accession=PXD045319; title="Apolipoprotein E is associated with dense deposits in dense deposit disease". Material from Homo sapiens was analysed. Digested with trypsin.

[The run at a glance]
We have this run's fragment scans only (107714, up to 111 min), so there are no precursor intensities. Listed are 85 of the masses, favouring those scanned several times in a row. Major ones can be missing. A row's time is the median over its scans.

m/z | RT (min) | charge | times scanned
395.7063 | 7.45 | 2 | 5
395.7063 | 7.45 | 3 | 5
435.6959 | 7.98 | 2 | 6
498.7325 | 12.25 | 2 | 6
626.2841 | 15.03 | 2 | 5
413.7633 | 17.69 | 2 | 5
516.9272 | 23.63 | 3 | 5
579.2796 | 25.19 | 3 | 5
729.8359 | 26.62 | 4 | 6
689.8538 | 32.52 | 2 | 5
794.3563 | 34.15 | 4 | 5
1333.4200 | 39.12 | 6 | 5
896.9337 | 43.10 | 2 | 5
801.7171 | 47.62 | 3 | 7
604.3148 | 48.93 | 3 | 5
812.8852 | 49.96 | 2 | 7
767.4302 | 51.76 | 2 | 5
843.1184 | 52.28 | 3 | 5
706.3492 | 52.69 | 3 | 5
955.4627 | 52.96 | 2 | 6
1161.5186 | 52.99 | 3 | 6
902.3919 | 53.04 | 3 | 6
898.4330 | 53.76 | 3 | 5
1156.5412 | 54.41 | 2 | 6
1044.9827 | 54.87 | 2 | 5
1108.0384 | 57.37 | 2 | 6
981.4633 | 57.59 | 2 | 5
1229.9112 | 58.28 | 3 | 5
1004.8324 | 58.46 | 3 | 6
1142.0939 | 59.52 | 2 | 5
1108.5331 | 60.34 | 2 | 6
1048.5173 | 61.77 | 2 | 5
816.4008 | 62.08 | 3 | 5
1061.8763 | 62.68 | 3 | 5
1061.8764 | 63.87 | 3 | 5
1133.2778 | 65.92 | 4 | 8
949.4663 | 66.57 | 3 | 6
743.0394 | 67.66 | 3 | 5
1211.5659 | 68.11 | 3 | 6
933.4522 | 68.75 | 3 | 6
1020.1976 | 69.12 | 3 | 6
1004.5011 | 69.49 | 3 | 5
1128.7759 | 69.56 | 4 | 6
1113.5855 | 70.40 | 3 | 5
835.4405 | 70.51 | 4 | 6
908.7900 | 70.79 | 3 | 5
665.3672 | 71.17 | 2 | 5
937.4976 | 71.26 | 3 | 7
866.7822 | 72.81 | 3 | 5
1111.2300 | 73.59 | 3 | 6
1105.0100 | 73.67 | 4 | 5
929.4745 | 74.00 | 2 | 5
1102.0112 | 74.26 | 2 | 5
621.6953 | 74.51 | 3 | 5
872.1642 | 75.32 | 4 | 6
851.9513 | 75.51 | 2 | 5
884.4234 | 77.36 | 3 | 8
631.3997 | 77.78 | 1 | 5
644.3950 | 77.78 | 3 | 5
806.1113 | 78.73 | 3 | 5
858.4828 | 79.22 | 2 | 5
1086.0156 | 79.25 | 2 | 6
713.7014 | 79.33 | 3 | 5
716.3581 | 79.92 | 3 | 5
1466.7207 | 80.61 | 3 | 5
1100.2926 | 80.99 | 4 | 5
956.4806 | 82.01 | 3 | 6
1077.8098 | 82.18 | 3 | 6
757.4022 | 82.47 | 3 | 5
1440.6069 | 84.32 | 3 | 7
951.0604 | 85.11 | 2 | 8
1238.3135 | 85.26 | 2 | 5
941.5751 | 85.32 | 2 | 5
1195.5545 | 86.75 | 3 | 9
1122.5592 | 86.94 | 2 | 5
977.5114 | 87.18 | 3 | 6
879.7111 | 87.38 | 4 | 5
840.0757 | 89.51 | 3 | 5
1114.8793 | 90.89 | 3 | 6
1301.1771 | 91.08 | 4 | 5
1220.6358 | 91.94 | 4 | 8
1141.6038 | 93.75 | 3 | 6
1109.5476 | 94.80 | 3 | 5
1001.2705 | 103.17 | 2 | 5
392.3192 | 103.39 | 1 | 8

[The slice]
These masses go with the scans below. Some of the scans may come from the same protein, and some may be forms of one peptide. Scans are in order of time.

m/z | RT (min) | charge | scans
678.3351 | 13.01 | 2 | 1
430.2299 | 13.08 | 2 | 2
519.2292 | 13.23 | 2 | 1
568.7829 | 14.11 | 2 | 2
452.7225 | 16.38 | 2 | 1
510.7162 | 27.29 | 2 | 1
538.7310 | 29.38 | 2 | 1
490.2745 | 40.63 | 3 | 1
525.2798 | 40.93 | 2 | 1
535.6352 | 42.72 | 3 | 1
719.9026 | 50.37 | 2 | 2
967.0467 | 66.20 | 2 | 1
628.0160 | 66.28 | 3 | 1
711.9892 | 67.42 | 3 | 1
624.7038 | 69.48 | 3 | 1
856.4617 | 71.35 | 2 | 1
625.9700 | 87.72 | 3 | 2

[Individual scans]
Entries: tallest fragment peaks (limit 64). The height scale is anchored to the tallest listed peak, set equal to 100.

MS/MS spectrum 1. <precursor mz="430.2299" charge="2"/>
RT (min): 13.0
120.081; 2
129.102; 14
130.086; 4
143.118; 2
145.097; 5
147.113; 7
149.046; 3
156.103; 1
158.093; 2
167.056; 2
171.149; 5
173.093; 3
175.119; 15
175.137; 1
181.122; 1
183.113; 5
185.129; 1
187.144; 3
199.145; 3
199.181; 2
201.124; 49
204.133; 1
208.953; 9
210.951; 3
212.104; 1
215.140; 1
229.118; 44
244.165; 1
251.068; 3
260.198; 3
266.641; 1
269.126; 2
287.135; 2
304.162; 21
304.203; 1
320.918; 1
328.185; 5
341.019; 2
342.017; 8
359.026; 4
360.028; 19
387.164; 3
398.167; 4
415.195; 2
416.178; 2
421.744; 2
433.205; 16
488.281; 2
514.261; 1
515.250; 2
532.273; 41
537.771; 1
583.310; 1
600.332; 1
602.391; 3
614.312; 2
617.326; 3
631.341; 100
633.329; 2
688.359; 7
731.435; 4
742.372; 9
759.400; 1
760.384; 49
Potential peptides:
1. VEVVEER (confidence 95%)
Interpreted peaks: 158.093 is y1-NH3, 171.149 is internal-VV-CO, 175.119 is y1, 199.145 is internal-VV, 201.124 is a2, 229.118 is b2, 266.641 is y4++, 287.135 is y2-NH3, 304.162 is y2, 328.185 is b3, 415.195 is y3-H2O, 416.178 is y3-NH3, 433.205 is y3, 514.261 is y4-H2O, 515.250 is y4-NH3, 532.273 is y4, 614.312 is y5-NH3, 631.341 is y5, 742.372 is y6-H2O, 760.384 is y6
Probable second peptide in the scan: TAAEEALR [z=2] - 173.093 is b2, 488.281 is y4, 617.326 is y5, 688.359 is y6, 759.400 is y7

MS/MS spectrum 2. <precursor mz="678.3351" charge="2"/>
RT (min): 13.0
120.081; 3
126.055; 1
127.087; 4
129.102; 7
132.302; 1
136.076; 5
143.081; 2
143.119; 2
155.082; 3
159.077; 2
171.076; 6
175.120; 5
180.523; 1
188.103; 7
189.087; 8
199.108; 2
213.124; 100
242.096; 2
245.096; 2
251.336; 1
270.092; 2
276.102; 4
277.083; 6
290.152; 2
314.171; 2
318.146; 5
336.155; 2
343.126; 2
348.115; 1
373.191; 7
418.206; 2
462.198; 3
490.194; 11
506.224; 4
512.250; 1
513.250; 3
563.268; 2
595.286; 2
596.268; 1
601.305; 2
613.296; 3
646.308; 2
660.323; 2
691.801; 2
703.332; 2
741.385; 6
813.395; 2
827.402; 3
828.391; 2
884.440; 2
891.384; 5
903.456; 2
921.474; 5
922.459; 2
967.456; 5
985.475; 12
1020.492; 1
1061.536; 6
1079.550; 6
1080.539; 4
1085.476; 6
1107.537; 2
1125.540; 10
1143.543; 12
Potential peptides:
1. GTPM[Oxidation]KPNTQATPP (confidence 90%)
Interpreted peaks: 159.077 is b2, 213.124 is y2, 314.171 is y3, 373.191 is internal-PM[Oxidation]K, 512.250 is internal-PNTQA, 513.250 is b5-H2O, 563.268 is b11-H2O++, 613.296 is internal-PNTQAT, 1079.550 is b11-CH4SO, 1125.540 is b11-H2O, 1143.543 is b11

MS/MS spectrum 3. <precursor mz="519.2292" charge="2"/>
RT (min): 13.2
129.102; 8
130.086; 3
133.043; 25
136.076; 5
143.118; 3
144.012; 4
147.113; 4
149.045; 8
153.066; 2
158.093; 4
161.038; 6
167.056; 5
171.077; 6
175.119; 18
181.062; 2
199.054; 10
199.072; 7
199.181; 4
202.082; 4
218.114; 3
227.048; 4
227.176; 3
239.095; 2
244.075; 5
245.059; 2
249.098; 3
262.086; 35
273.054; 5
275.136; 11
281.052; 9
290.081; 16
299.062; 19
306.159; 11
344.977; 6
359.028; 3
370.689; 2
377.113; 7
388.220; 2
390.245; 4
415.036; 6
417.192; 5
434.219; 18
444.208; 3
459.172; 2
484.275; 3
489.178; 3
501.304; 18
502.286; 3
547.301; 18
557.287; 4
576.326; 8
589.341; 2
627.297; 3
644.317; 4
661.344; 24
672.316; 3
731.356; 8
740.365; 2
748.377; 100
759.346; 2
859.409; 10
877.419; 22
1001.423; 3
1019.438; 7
Potential peptides:
1. C[Carbamidomethyl]ESNLQMR (confidence 99%)
Interpreted peaks: 133.043 is a1, 158.093 is y1-NH3, 175.119 is y1, 202.082 is internal-SN, 262.086 is a2, 290.081 is b2, 306.159 is y2, 377.113 is b3, 417.192 is y3-NH3, 434.219 is y3, 444.208 is internal-ESNL, 547.301 is y4, 644.317 is y5-NH3, 661.344 is y5, 731.356 is y6-NH3, 748.377 is y6, 859.409 is y7-H2O, 877.419 is y7

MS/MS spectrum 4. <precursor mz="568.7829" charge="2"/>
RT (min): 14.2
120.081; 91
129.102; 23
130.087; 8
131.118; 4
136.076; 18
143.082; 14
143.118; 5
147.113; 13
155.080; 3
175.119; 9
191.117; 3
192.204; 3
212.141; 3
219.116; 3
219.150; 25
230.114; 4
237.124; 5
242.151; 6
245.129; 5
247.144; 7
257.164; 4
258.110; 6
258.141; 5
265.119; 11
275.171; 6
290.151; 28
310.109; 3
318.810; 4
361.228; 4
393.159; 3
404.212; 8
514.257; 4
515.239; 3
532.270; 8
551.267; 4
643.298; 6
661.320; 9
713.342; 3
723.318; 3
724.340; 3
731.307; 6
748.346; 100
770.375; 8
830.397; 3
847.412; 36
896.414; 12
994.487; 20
Potential peptides:
1. AAFVSEQQ[Deamidated]QK (confidence 95%)
Interpreted peaks: 120.081 is imm(F), 129.102 is y1-H2O, 130.087 is y1-NH3, 143.082 is b2, 147.113 is y1, 219.150 is internal-FV-CO, 230.114 is internal-EQ-CO, 247.144 is internal-FV, 258.110 is internal-EQ, 258.141 is y2-NH3, 275.171 is y2, 290.151 is b3, 404.212 is y3, 515.239 is y4-NH3, 532.270 is y4, 643.298 is y5-H2O, 661.320 is y5, 731.307 is y6-NH3, 748.346 is y6, 830.397 is y7-NH3, 847.412 is y7, 994.487 is y8

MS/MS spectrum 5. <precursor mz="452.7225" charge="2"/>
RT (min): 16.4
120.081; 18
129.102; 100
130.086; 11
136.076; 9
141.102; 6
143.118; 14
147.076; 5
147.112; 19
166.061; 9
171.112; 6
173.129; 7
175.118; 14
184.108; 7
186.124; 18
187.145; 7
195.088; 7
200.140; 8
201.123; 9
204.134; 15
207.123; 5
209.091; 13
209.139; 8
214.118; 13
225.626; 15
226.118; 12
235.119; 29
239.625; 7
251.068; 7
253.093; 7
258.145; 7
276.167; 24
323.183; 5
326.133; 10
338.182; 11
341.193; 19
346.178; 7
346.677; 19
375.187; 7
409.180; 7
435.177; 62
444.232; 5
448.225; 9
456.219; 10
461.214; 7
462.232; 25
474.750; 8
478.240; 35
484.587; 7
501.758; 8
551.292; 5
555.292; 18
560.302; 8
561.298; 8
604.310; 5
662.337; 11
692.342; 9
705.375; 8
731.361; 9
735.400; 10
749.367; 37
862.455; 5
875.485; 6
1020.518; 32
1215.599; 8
Potential peptides:
1. [Acetyl]-AETVADTR (confidence 90%)
Interpreted peaks: 175.118 is y1, 276.167 is y2, 326.133 is b3-H2O, 462.232 is y4, 561.298 is y5, 662.337 is y6
Probable second peptide in the scan: DKPHVNVGTIGHVDHGK [z=4] - 147.112 is y1, 204.134 is y2, 341.193 is y3, 456.219 is y4, 478.240 is b4, 692.342 is y6, 749.367 is y7, 862.455 is y8, 1020.518 is y10

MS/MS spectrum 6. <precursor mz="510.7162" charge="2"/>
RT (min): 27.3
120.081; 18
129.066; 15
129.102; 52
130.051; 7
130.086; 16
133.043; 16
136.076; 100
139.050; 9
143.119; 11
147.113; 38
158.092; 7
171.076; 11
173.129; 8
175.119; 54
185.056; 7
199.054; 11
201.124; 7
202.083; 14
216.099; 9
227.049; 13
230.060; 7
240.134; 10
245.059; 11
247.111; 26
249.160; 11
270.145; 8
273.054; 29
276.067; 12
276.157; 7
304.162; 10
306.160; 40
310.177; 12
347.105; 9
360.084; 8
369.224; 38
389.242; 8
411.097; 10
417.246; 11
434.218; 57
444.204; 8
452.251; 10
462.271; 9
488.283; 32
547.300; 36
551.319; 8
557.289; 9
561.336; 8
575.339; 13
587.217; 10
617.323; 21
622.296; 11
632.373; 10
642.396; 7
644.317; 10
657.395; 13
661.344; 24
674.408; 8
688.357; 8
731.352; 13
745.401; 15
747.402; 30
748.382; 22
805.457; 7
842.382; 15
Against scan 3, this peptide measures about 17.03 Da lighter. Shared peaks include scan 3's y1, y2, y3, y4, y5 and y6. Moved by the same mass: scan 3's b2 to 273.054, b3 to 360.084.
Potential peptides:
1. C[Pyro-carbamidomethyl]ESNLQMR (confidence 75%)
Interpreted peaks: 158.092 is y1-NH3, 175.119 is y1, 245.059 is a2, 273.054 is b2, 306.160 is y2, 360.084 is b3, 434.218 is y3, 547.300 is y4, 587.217 is b5, 644.317 is y5-NH3, 661.344 is y5, 731.352 is y6-NH3, 748.382 is y6

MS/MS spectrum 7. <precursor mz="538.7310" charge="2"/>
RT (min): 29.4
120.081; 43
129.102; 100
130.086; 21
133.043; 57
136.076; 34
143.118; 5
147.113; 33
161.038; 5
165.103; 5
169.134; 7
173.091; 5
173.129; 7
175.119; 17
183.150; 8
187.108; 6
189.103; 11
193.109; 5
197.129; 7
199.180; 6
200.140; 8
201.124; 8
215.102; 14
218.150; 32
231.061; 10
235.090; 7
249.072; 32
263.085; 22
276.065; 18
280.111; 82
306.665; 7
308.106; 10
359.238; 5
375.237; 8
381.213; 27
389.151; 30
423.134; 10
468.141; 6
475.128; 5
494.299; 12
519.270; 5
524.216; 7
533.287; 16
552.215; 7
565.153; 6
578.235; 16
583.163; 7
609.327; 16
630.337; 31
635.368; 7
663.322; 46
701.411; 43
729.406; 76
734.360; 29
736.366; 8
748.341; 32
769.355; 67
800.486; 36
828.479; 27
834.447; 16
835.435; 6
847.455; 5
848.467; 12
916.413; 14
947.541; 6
Potential peptides:
1. C[Carbamidomethyl]FC[Carbamidomethyl]DLYAK (confidence 99%)
Interpreted peaks: 120.081 is imm(F), 129.102 is y1-H2O, 130.086 is y1-NH3, 133.043 is a1, 136.076 is imm(Y), 147.113 is y1, 200.140 is y2-H2O, 201.124 is y2-NH3, 218.150 is y2, 280.111 is a2, 308.106 is b2, 381.213 is y3, 389.151 is internal-C[Carbamidomethyl]DL, 423.134 is internal-FC[Carbamidomethyl]D, 468.141 is b3, 494.299 is y4, 552.215 is internal-C[Carbamidomethyl]DLY, 565.153 is b4-H2O, 583.163 is b4, 609.327 is y5, 769.355 is y6, 916.413 is y7

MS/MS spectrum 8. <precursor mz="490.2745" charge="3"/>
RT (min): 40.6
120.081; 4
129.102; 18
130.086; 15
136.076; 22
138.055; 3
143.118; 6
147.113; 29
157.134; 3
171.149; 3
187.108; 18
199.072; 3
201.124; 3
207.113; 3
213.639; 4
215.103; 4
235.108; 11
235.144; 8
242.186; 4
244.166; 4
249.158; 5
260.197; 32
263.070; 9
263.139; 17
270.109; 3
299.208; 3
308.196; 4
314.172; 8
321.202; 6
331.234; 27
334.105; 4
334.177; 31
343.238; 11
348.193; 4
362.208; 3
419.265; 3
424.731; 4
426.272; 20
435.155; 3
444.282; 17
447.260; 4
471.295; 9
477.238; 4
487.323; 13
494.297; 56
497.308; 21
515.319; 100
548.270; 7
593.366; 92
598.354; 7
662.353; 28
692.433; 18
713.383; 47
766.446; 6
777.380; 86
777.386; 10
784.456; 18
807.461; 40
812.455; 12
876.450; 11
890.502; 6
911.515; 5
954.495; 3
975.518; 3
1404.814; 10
Potential peptides:
1. K[Methyl]TVTAM[Oxidation]DVVYALK (confidence 90%)
Interpreted peaks: 129.102 is y1-H2O, 130.086 is y1-NH3, 136.076 is imm(Y), 147.113 is y1, 187.108 is internal-DV-CO, 201.124 is internal-TV, 207.113 is internal-YA-CO, 213.639 is b4-H2O++, 215.103 is internal-DV, 235.108 is internal-YA, 235.144 is internal-VY-CO, 242.186 is y2-H2O, 244.166 is b2, 249.158 is b5-H2O++, 260.197 is y2, 263.070 is internal-M[Oxidation]D, 263.139 is internal-VY, 314.172 is internal-DVV, 331.234 is y3, 334.105 is internal-AM[Oxidation]D, 334.177 is internal-VYA, 343.238 is b3, 348.193 is internal-YAL, 362.208 is internal-VVY, 426.272 is b4-H2O, 435.155 is internal-TAM[Oxidation]D, 444.282 is b4, 447.260 is internal-VYAL, 487.323 is a5, 494.297 is y4, 497.308 is b5-H2O, 515.319 is b5, 593.366 is y5, 598.354 is b6-CH4SO, 662.353 is b6, 692.433 is y6, 713.383 is b7-CH4SO, 777.380 is b7, 807.461 is y7, 812.455 is b8-CH4SO, 876.450 is b8, 890.502 is y8-CH4SO, 911.515 is b9-CH4SO, 954.495 is y8, 975.518 is b9

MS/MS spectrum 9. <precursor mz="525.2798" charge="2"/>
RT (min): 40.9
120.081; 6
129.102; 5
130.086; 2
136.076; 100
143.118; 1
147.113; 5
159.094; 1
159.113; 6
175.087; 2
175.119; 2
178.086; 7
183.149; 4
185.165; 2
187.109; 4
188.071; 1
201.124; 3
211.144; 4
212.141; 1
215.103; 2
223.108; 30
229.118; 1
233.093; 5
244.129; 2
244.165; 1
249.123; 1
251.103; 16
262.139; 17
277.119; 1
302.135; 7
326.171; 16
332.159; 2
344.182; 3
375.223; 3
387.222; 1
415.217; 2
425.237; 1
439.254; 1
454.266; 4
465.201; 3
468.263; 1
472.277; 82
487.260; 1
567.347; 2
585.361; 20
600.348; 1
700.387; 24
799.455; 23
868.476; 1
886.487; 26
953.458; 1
Potential peptides:
1. YSVDIPLDK (confidence 99%)
Interpreted peaks: 129.102 is y1-H2O, 130.086 is y1-NH3, 136.076 is imm(Y), 147.113 is y1, 159.113 is internal-SV-CO, 183.149 is internal-IP-CO, 187.109 is internal-SV, 201.124 is internal-DI-CO, 211.144 is internal-IP, 215.103 is internal-VD, 223.108 is a2, 229.118 is internal-DI, 233.093 is b2-H2O, 244.129 is y2-H2O, 251.103 is b2, 262.139 is y2, 302.135 is internal-SVD, 326.171 is internal-DIP, 332.159 is b3-H2O, 375.223 is y3, 415.217 is internal-SVDI, 425.237 is internal-VDIP, 439.254 is internal-DIPL, 454.266 is y4-H2O, 465.201 is b4, 472.277 is y4, 567.347 is y5-H2O, 585.361 is y5, 700.387 is y6, 799.455 is y7, 868.476 is y8-H2O, 886.487 is y8

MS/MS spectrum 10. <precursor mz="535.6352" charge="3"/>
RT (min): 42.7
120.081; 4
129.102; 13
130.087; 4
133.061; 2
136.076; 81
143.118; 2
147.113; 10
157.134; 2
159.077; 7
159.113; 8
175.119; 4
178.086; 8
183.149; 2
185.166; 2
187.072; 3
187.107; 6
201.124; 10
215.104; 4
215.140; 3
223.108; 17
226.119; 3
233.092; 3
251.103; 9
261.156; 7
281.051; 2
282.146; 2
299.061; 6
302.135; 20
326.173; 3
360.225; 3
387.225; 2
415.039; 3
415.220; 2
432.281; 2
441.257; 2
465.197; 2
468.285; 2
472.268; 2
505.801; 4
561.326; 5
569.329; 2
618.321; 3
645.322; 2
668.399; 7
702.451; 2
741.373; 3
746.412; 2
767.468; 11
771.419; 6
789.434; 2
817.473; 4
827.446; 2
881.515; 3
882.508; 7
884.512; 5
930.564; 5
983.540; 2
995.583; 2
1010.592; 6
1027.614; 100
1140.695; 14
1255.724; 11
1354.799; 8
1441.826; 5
Compared with scan 9, the neutral mass is about 555.34 Da heavier. Recurring here: scan 9's b2, b4 and y1. Moved by the same mass: scan 9's y2 to 817.473 (y7 here), y3 to 930.564 (y8 here), y4 to 1027.614 (y9 here), y5 to 1140.695 (y10 here), y6 to 1255.724 (y11 here).
Potential peptides:
1. YSVDIPLDK[Methyl]TVVNK (confidence 85%)
Interpreted peaks: 129.102 is y1-H2O, 130.087 is y1-NH3, 136.076 is imm(Y), 147.113 is y1, 159.113 is internal-SV-CO, 187.107 is internal-SV, 201.124 is internal-TV, 215.104 is internal-VD, 223.108 is a2, 233.092 is b2-H2O, 251.103 is b2, 261.156 is y2, 302.135 is internal-SVD, 326.173 is internal-DIP, 360.225 is y3, 415.220 is internal-SVDI, 465.197 is b4, 468.285 is internal-PLDK[Methyl], 505.801 is y9-NH3++, 569.329 is internal-PLDK[Methyl]T, 668.399 is internal-PLDK[Methyl]TV, 702.451 is y6, 817.473 is y7, 930.564 is y8, 1010.592 is y9-NH3, 1027.614 is y9, 1140.695 is y10, 1255.724 is y11, 1354.799 is y12, 1441.826 is y13

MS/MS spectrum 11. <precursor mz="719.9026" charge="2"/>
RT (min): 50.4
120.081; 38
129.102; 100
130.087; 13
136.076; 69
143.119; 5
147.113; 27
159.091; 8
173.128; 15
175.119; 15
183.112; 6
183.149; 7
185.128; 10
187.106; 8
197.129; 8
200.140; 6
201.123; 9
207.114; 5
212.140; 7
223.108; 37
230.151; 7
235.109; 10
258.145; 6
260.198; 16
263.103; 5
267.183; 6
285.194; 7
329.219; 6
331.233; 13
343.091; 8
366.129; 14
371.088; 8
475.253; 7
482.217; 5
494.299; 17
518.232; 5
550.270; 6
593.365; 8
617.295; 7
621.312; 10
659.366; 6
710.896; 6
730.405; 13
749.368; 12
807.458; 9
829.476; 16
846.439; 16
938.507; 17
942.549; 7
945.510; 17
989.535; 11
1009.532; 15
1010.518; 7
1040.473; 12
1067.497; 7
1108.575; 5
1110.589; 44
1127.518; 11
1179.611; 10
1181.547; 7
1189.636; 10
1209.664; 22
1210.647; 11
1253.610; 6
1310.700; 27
Against scan 8, the neutral mass is about 30.01 Da lighter. Recurring here: that scan's y1, y2, y3, y4, y5 and y7. Shifted by that mass: that scan's b8 to 846.439, b9 to 945.510.
Potential peptides:
1. KTVTAMDVVYALK (confidence 99%)
Interpreted peaks: 129.102 is y1-H2O, 130.087 is y1-NH3, 136.076 is imm(Y), 147.113 is y1, 173.128 is internal-TV-CO, 183.112 is internal-TV-H2O, 185.128 is internal-AL, 201.123 is internal-TV, 207.114 is internal-YA-CO, 212.140 is b2-H2O, 230.151 is b2, 235.109 is internal-YA, 260.198 is y2, 329.219 is b3, 331.233 is y3, 494.299 is y4, 593.365 is y5, 710.896 is prec-H2O++, 807.458 is y7, 846.439 is b8, 938.507 is y8, 945.510 is b9, 1009.532 is y9, 1108.575 is b10, 1110.589 is y10, 1179.611 is b11, 1209.664 is y11, 1310.700 is y12

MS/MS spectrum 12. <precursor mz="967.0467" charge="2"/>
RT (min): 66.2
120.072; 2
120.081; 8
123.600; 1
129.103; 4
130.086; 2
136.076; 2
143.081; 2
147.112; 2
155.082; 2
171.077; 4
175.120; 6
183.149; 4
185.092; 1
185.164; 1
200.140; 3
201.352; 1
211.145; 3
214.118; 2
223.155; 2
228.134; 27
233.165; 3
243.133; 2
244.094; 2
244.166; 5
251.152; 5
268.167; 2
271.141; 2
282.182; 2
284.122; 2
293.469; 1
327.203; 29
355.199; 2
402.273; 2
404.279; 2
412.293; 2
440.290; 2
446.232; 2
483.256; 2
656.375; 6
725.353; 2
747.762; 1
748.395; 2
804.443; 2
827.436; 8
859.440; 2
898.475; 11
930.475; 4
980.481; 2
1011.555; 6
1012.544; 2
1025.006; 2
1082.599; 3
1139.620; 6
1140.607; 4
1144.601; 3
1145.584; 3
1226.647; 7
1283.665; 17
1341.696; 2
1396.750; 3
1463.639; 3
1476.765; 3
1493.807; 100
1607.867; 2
Potential peptides:
1. INVLPLGSGAIAGNPLGVDR (confidence 99%)
Interpreted peaks: 175.120 is y1, 183.149 is internal-LP-CO, 200.140 is a2, 211.145 is internal-LP, 214.118 is internal-NV, 228.134 is b2, 268.167 is internal-PLG, 327.203 is b3, 355.199 is internal-PLGS, 412.293 is a4, 440.290 is b4, 446.232 is y4, 483.256 is internal-PLGSGA, 656.375 is y6, 827.436 is y8, 898.475 is y9, 1011.555 is y10, 1082.599 is y11, 1139.620 is y12, 1226.647 is y13, 1283.665 is y14, 1396.750 is y15, 1476.765 is y16-NH3, 1493.807 is y16
Probable second peptide in the scan: FLDGNELTLADC[Carbamidomethyl]NLLPK [z=2] - 147.112 is y1, 244.166 is y2, 859.440 is y7, 930.475 is y8, 1144.601 is y10, 1463.639 is b13

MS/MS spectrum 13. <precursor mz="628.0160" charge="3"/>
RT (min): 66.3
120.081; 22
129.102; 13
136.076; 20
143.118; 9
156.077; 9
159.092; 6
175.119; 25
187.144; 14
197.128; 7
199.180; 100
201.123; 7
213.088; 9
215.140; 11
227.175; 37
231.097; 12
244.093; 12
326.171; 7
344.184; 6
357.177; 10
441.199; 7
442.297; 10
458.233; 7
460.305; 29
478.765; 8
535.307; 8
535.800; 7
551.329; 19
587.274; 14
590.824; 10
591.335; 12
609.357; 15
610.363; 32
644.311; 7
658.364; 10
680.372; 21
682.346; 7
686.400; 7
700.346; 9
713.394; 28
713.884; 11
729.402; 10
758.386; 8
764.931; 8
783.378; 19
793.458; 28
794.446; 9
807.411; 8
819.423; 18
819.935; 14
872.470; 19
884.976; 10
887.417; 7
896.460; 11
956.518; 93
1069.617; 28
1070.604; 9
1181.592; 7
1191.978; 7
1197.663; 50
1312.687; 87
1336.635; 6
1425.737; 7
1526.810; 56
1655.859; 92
Potential peptides:
1. LLETIDQLYLEYAK[Methyl]R (confidence 85%)
Interpreted peaks: 136.076 is imm(Y), 175.119 is y1, 187.144 is internal-TI-CO, 197.128 is internal-TI-H2O, 199.180 is a2, 213.088 is internal-ET-H2O, 215.140 is internal-TI, 227.175 is b2, 231.097 is internal-ET, 244.093 is internal-DQ, 326.171 is internal-LET-H2O, 344.184 is internal-LET, 357.177 is internal-IDQ, 478.765 is y7++, 535.307 is y8++, 551.329 is y4, 590.824 is y9-NH3++, 680.372 is y5, 713.394 is y11++, 793.458 is y6, 819.423 is y13-H2O++, 884.976 is y14++, 956.518 is y7, 1069.617 is y8, 1197.663 is y9, 1312.687 is y10, 1526.810 is y12, 1655.859 is y13

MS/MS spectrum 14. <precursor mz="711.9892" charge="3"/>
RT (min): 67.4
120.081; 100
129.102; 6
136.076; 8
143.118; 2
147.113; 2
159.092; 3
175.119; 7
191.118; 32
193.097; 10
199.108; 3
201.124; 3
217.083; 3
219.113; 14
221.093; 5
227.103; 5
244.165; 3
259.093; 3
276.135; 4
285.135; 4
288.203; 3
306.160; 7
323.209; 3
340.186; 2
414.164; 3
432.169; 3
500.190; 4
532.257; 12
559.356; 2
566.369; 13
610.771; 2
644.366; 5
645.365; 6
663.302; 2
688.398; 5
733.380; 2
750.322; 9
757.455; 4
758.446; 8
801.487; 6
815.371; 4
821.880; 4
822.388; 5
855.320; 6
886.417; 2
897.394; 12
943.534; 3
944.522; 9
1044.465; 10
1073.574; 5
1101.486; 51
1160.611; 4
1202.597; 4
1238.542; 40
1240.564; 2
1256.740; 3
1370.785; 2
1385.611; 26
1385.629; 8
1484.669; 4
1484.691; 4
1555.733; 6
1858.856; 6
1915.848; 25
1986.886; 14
Potential peptides:
1. FAGSESAVFHGFFSMPEMR (confidence 99%)
Interpreted peaks: 120.081 is imm(F), 175.119 is y1, 191.118 is a2, 199.108 is internal-PE-CO, 217.083 is internal-SE, 219.113 is b2, 227.103 is internal-PE, 276.135 is b3, 285.135 is internal-FH, 306.160 is y2, 532.257 is y4, 610.771 is y10-H2O++, 663.302 is y5, 750.322 is y6, 821.880 is y14++, 822.388 is y14++ isotope, 886.417 is y15++, 897.394 is y7, 1044.465 is y8, 1101.486 is y9, 1238.542 is y10, 1385.611 is y11, 1484.691 is y12, 1555.733 is y13, 1858.856 is y16, 1915.848 is y17, 1986.886 is y18

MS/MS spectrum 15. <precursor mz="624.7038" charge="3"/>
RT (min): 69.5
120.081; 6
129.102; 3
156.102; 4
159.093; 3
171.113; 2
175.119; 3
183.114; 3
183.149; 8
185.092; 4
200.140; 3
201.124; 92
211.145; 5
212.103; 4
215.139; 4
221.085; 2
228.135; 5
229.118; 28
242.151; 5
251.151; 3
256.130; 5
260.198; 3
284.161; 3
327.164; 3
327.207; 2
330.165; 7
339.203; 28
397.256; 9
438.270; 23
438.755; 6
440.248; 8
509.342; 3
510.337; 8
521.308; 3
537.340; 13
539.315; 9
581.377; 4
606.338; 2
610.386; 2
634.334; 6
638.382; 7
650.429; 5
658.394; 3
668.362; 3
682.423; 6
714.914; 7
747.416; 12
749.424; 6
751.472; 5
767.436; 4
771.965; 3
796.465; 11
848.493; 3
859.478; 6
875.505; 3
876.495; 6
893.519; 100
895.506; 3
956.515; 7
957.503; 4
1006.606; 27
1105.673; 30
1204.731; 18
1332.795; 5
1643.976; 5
Potential peptides:
1. DITPLQVVLPNTALHLK (confidence 99%)
Interpreted peaks: 129.102 is y1-H2O, 183.149 is internal-PL-CO, 200.140 is internal-QV-CO, 201.124 is a2, 211.145 is internal-PL, 212.103 is internal-PN, 215.139 is internal-IT, 228.135 is internal-QV, 229.118 is b2, 242.151 is internal-LQ, 251.151 is internal-LH, 260.198 is y2, 330.165 is b3, 339.203 is internal-PLQ, 397.256 is y3, 438.270 is internal-PLQV, 438.755 is y8-NH3++, 440.248 is internal-TPLQ, 510.337 is y4, 537.340 is internal-PLQVV, 581.377 is y5, 634.334 is internal-PNTALH, 658.394 is y12-NH3++, 668.362 is b6, 682.423 is y6, 749.424 is b7-H2O, 767.436 is b7, 771.965 is y14++, 796.465 is y7, 848.493 is b8-H2O, 875.505 is y8-H2O, 876.495 is y8-NH3, 893.519 is y8, 1006.606 is y9, 1105.673 is y10, 1204.731 is y11, 1332.795 is y12, 1643.976 is y15

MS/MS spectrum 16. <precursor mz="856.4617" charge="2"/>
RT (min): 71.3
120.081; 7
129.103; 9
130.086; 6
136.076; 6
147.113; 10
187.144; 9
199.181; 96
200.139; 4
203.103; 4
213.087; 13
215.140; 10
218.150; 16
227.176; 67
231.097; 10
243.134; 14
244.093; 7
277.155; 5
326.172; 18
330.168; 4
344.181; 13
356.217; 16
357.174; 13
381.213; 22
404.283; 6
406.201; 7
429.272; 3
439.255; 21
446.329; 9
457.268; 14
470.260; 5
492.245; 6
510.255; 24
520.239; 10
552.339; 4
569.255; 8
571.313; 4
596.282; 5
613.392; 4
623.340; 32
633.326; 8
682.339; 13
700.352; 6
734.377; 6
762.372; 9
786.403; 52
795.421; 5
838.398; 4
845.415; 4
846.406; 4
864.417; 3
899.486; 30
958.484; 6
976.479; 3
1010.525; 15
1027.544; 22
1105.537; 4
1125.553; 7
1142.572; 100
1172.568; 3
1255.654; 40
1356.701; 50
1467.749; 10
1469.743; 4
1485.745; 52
Compared with scan 13, this peptide measures about 170.12 Da lighter. The peaks in common include that scan's b2. Shifted by that mass: scan 13's y4 to 381.213 (y3 here), y5 to 510.255 (y4 here), y6 to 623.340 (y5 here), y7 to 786.403 (y6 here), y8 to 899.486 (y7 here).
Potential peptides:
1. LLETIDQLYLEYAK (confidence 99%)
Interpreted peaks: 129.103 is y1-H2O, 130.086 is y1-NH3, 136.076 is imm(Y), 147.113 is y1, 187.144 is internal-TI-CO, 199.181 is a2, 200.139 is y2-H2O, 203.103 is internal-ET-CO, 213.087 is internal-ET-H2O, 215.140 is internal-TI, 218.150 is y2, 227.176 is b2, 231.097 is internal-ET, 243.134 is internal-LE, 244.093 is internal-DQ, 277.155 is internal-LY, 326.172 is internal-LET-H2O, 330.168 is internal-TID, 344.181 is internal-LET, 356.217 is b3, 357.174 is internal-IDQ, 381.213 is y3, 429.272 is a4, 439.255 is b4-H2O, 457.268 is b4, 470.260 is internal-IDQL, 492.245 is y4-H2O, 510.255 is y4, 520.239 is internal-DQLY, 552.339 is b5-H2O, 623.340 is y5, 734.377 is y12-H2O++, 786.403 is y6, 795.421 is b7-H2O, 899.486 is y7, 1010.525 is y8-NH3, 1027.544 is y8, 1125.553 is y9-NH3, 1142.572 is y9, 1255.654 is y10, 1356.701 is y11, 1467.749 is y12-H2O, 1485.745 is y12

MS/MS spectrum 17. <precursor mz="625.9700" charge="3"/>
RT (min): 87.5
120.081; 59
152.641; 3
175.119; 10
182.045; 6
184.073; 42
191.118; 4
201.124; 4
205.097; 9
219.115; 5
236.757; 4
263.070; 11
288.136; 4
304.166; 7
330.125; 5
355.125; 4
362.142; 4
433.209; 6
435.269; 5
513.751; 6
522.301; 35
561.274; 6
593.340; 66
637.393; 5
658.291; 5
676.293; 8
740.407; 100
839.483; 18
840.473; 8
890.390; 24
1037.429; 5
Potential peptides:
1. FGVEQDVDM[Oxidation]VFASFIR (confidence 99%)
Interpreted peaks: 120.081 is imm(F), 175.119 is y1, 191.118 is internal-FA-CO, 205.097 is b2, 219.115 is internal-FA, 263.070 is internal-DM[Oxidation], 304.166 is b3, 433.209 is b4, 435.269 is y3, 522.301 is y4, 561.274 is b5, 593.340 is y5, 658.291 is b6-H2O, 676.293 is b6, 740.407 is y6, 839.483 is y7, 890.390 is b8, 1037.429 is b9

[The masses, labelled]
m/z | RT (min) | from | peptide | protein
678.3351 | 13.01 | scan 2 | GTPM[Oxidation]KPNTQATPP | ICAM1
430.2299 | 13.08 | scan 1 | VEVVEER | MVP
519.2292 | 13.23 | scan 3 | C[Carbamidomethyl]ESNLQMR | ITGA3
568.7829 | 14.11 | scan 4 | AAFVSEQQ[Deamidated]QK | ITGA3
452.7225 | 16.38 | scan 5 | [Acetyl]-AETVADTR | SNX3
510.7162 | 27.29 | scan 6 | C[Pyro-carbamidomethyl]ESNLQMR (uncertain) | ITGA3, if the peptide is right
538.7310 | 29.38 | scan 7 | C[Carbamidomethyl]FC[Carbamidomethyl]DLYAK | FHL2
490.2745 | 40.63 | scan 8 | K[Methyl]TVTAM[Oxidation]DVVYALK | H4C1
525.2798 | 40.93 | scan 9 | YSVDIPLDK | RPL27
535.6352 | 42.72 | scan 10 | YSVDIPLDK[Methyl]TVVNK | RPL27
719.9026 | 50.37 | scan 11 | KTVTAMDVVYALK | H4C1
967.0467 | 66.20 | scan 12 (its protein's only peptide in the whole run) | INVLPLGSGAIAGNPLGVDR | ASL (rests on one peptide)
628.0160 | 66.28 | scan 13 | LLETIDQLYLEYAK[Methyl]R | ACTN1
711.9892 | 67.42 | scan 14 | FAGSESAVFHGFFSMPEMR | ITGA3
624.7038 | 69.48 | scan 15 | DITPLQVVLPNTALHLK | MVP
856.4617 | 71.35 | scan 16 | LLETIDQLYLEYAK | ACTN1
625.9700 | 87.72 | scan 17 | FGVEQDVDM[Oxidation]VFASFIR | PKM

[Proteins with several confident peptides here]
- Scans 1 and 15: 2 peptides of Major vault protein (MVP, Q14764). These scans cover residues 108-124 and 371-377 of its 893 residues.
- Scans 3, 4 and 14: 3 peptides of Integrin alpha-3 (ITGA3, P26006). These scans cover residues 531-549 and 621-638 of its 1051 residues. Scan 6 may belong here too.
- Scans 9 and 10: 2 peptides of Large ribosomal subunit protein eL27 (RPL27, P61353). These scans cover residues 85-98 of its 136 residues.
- Scans 13 and 16: 2 peptides of Alpha-actinin-1 (ACTN1, P12814). These scans cover residues 503-517 of its 892 residues.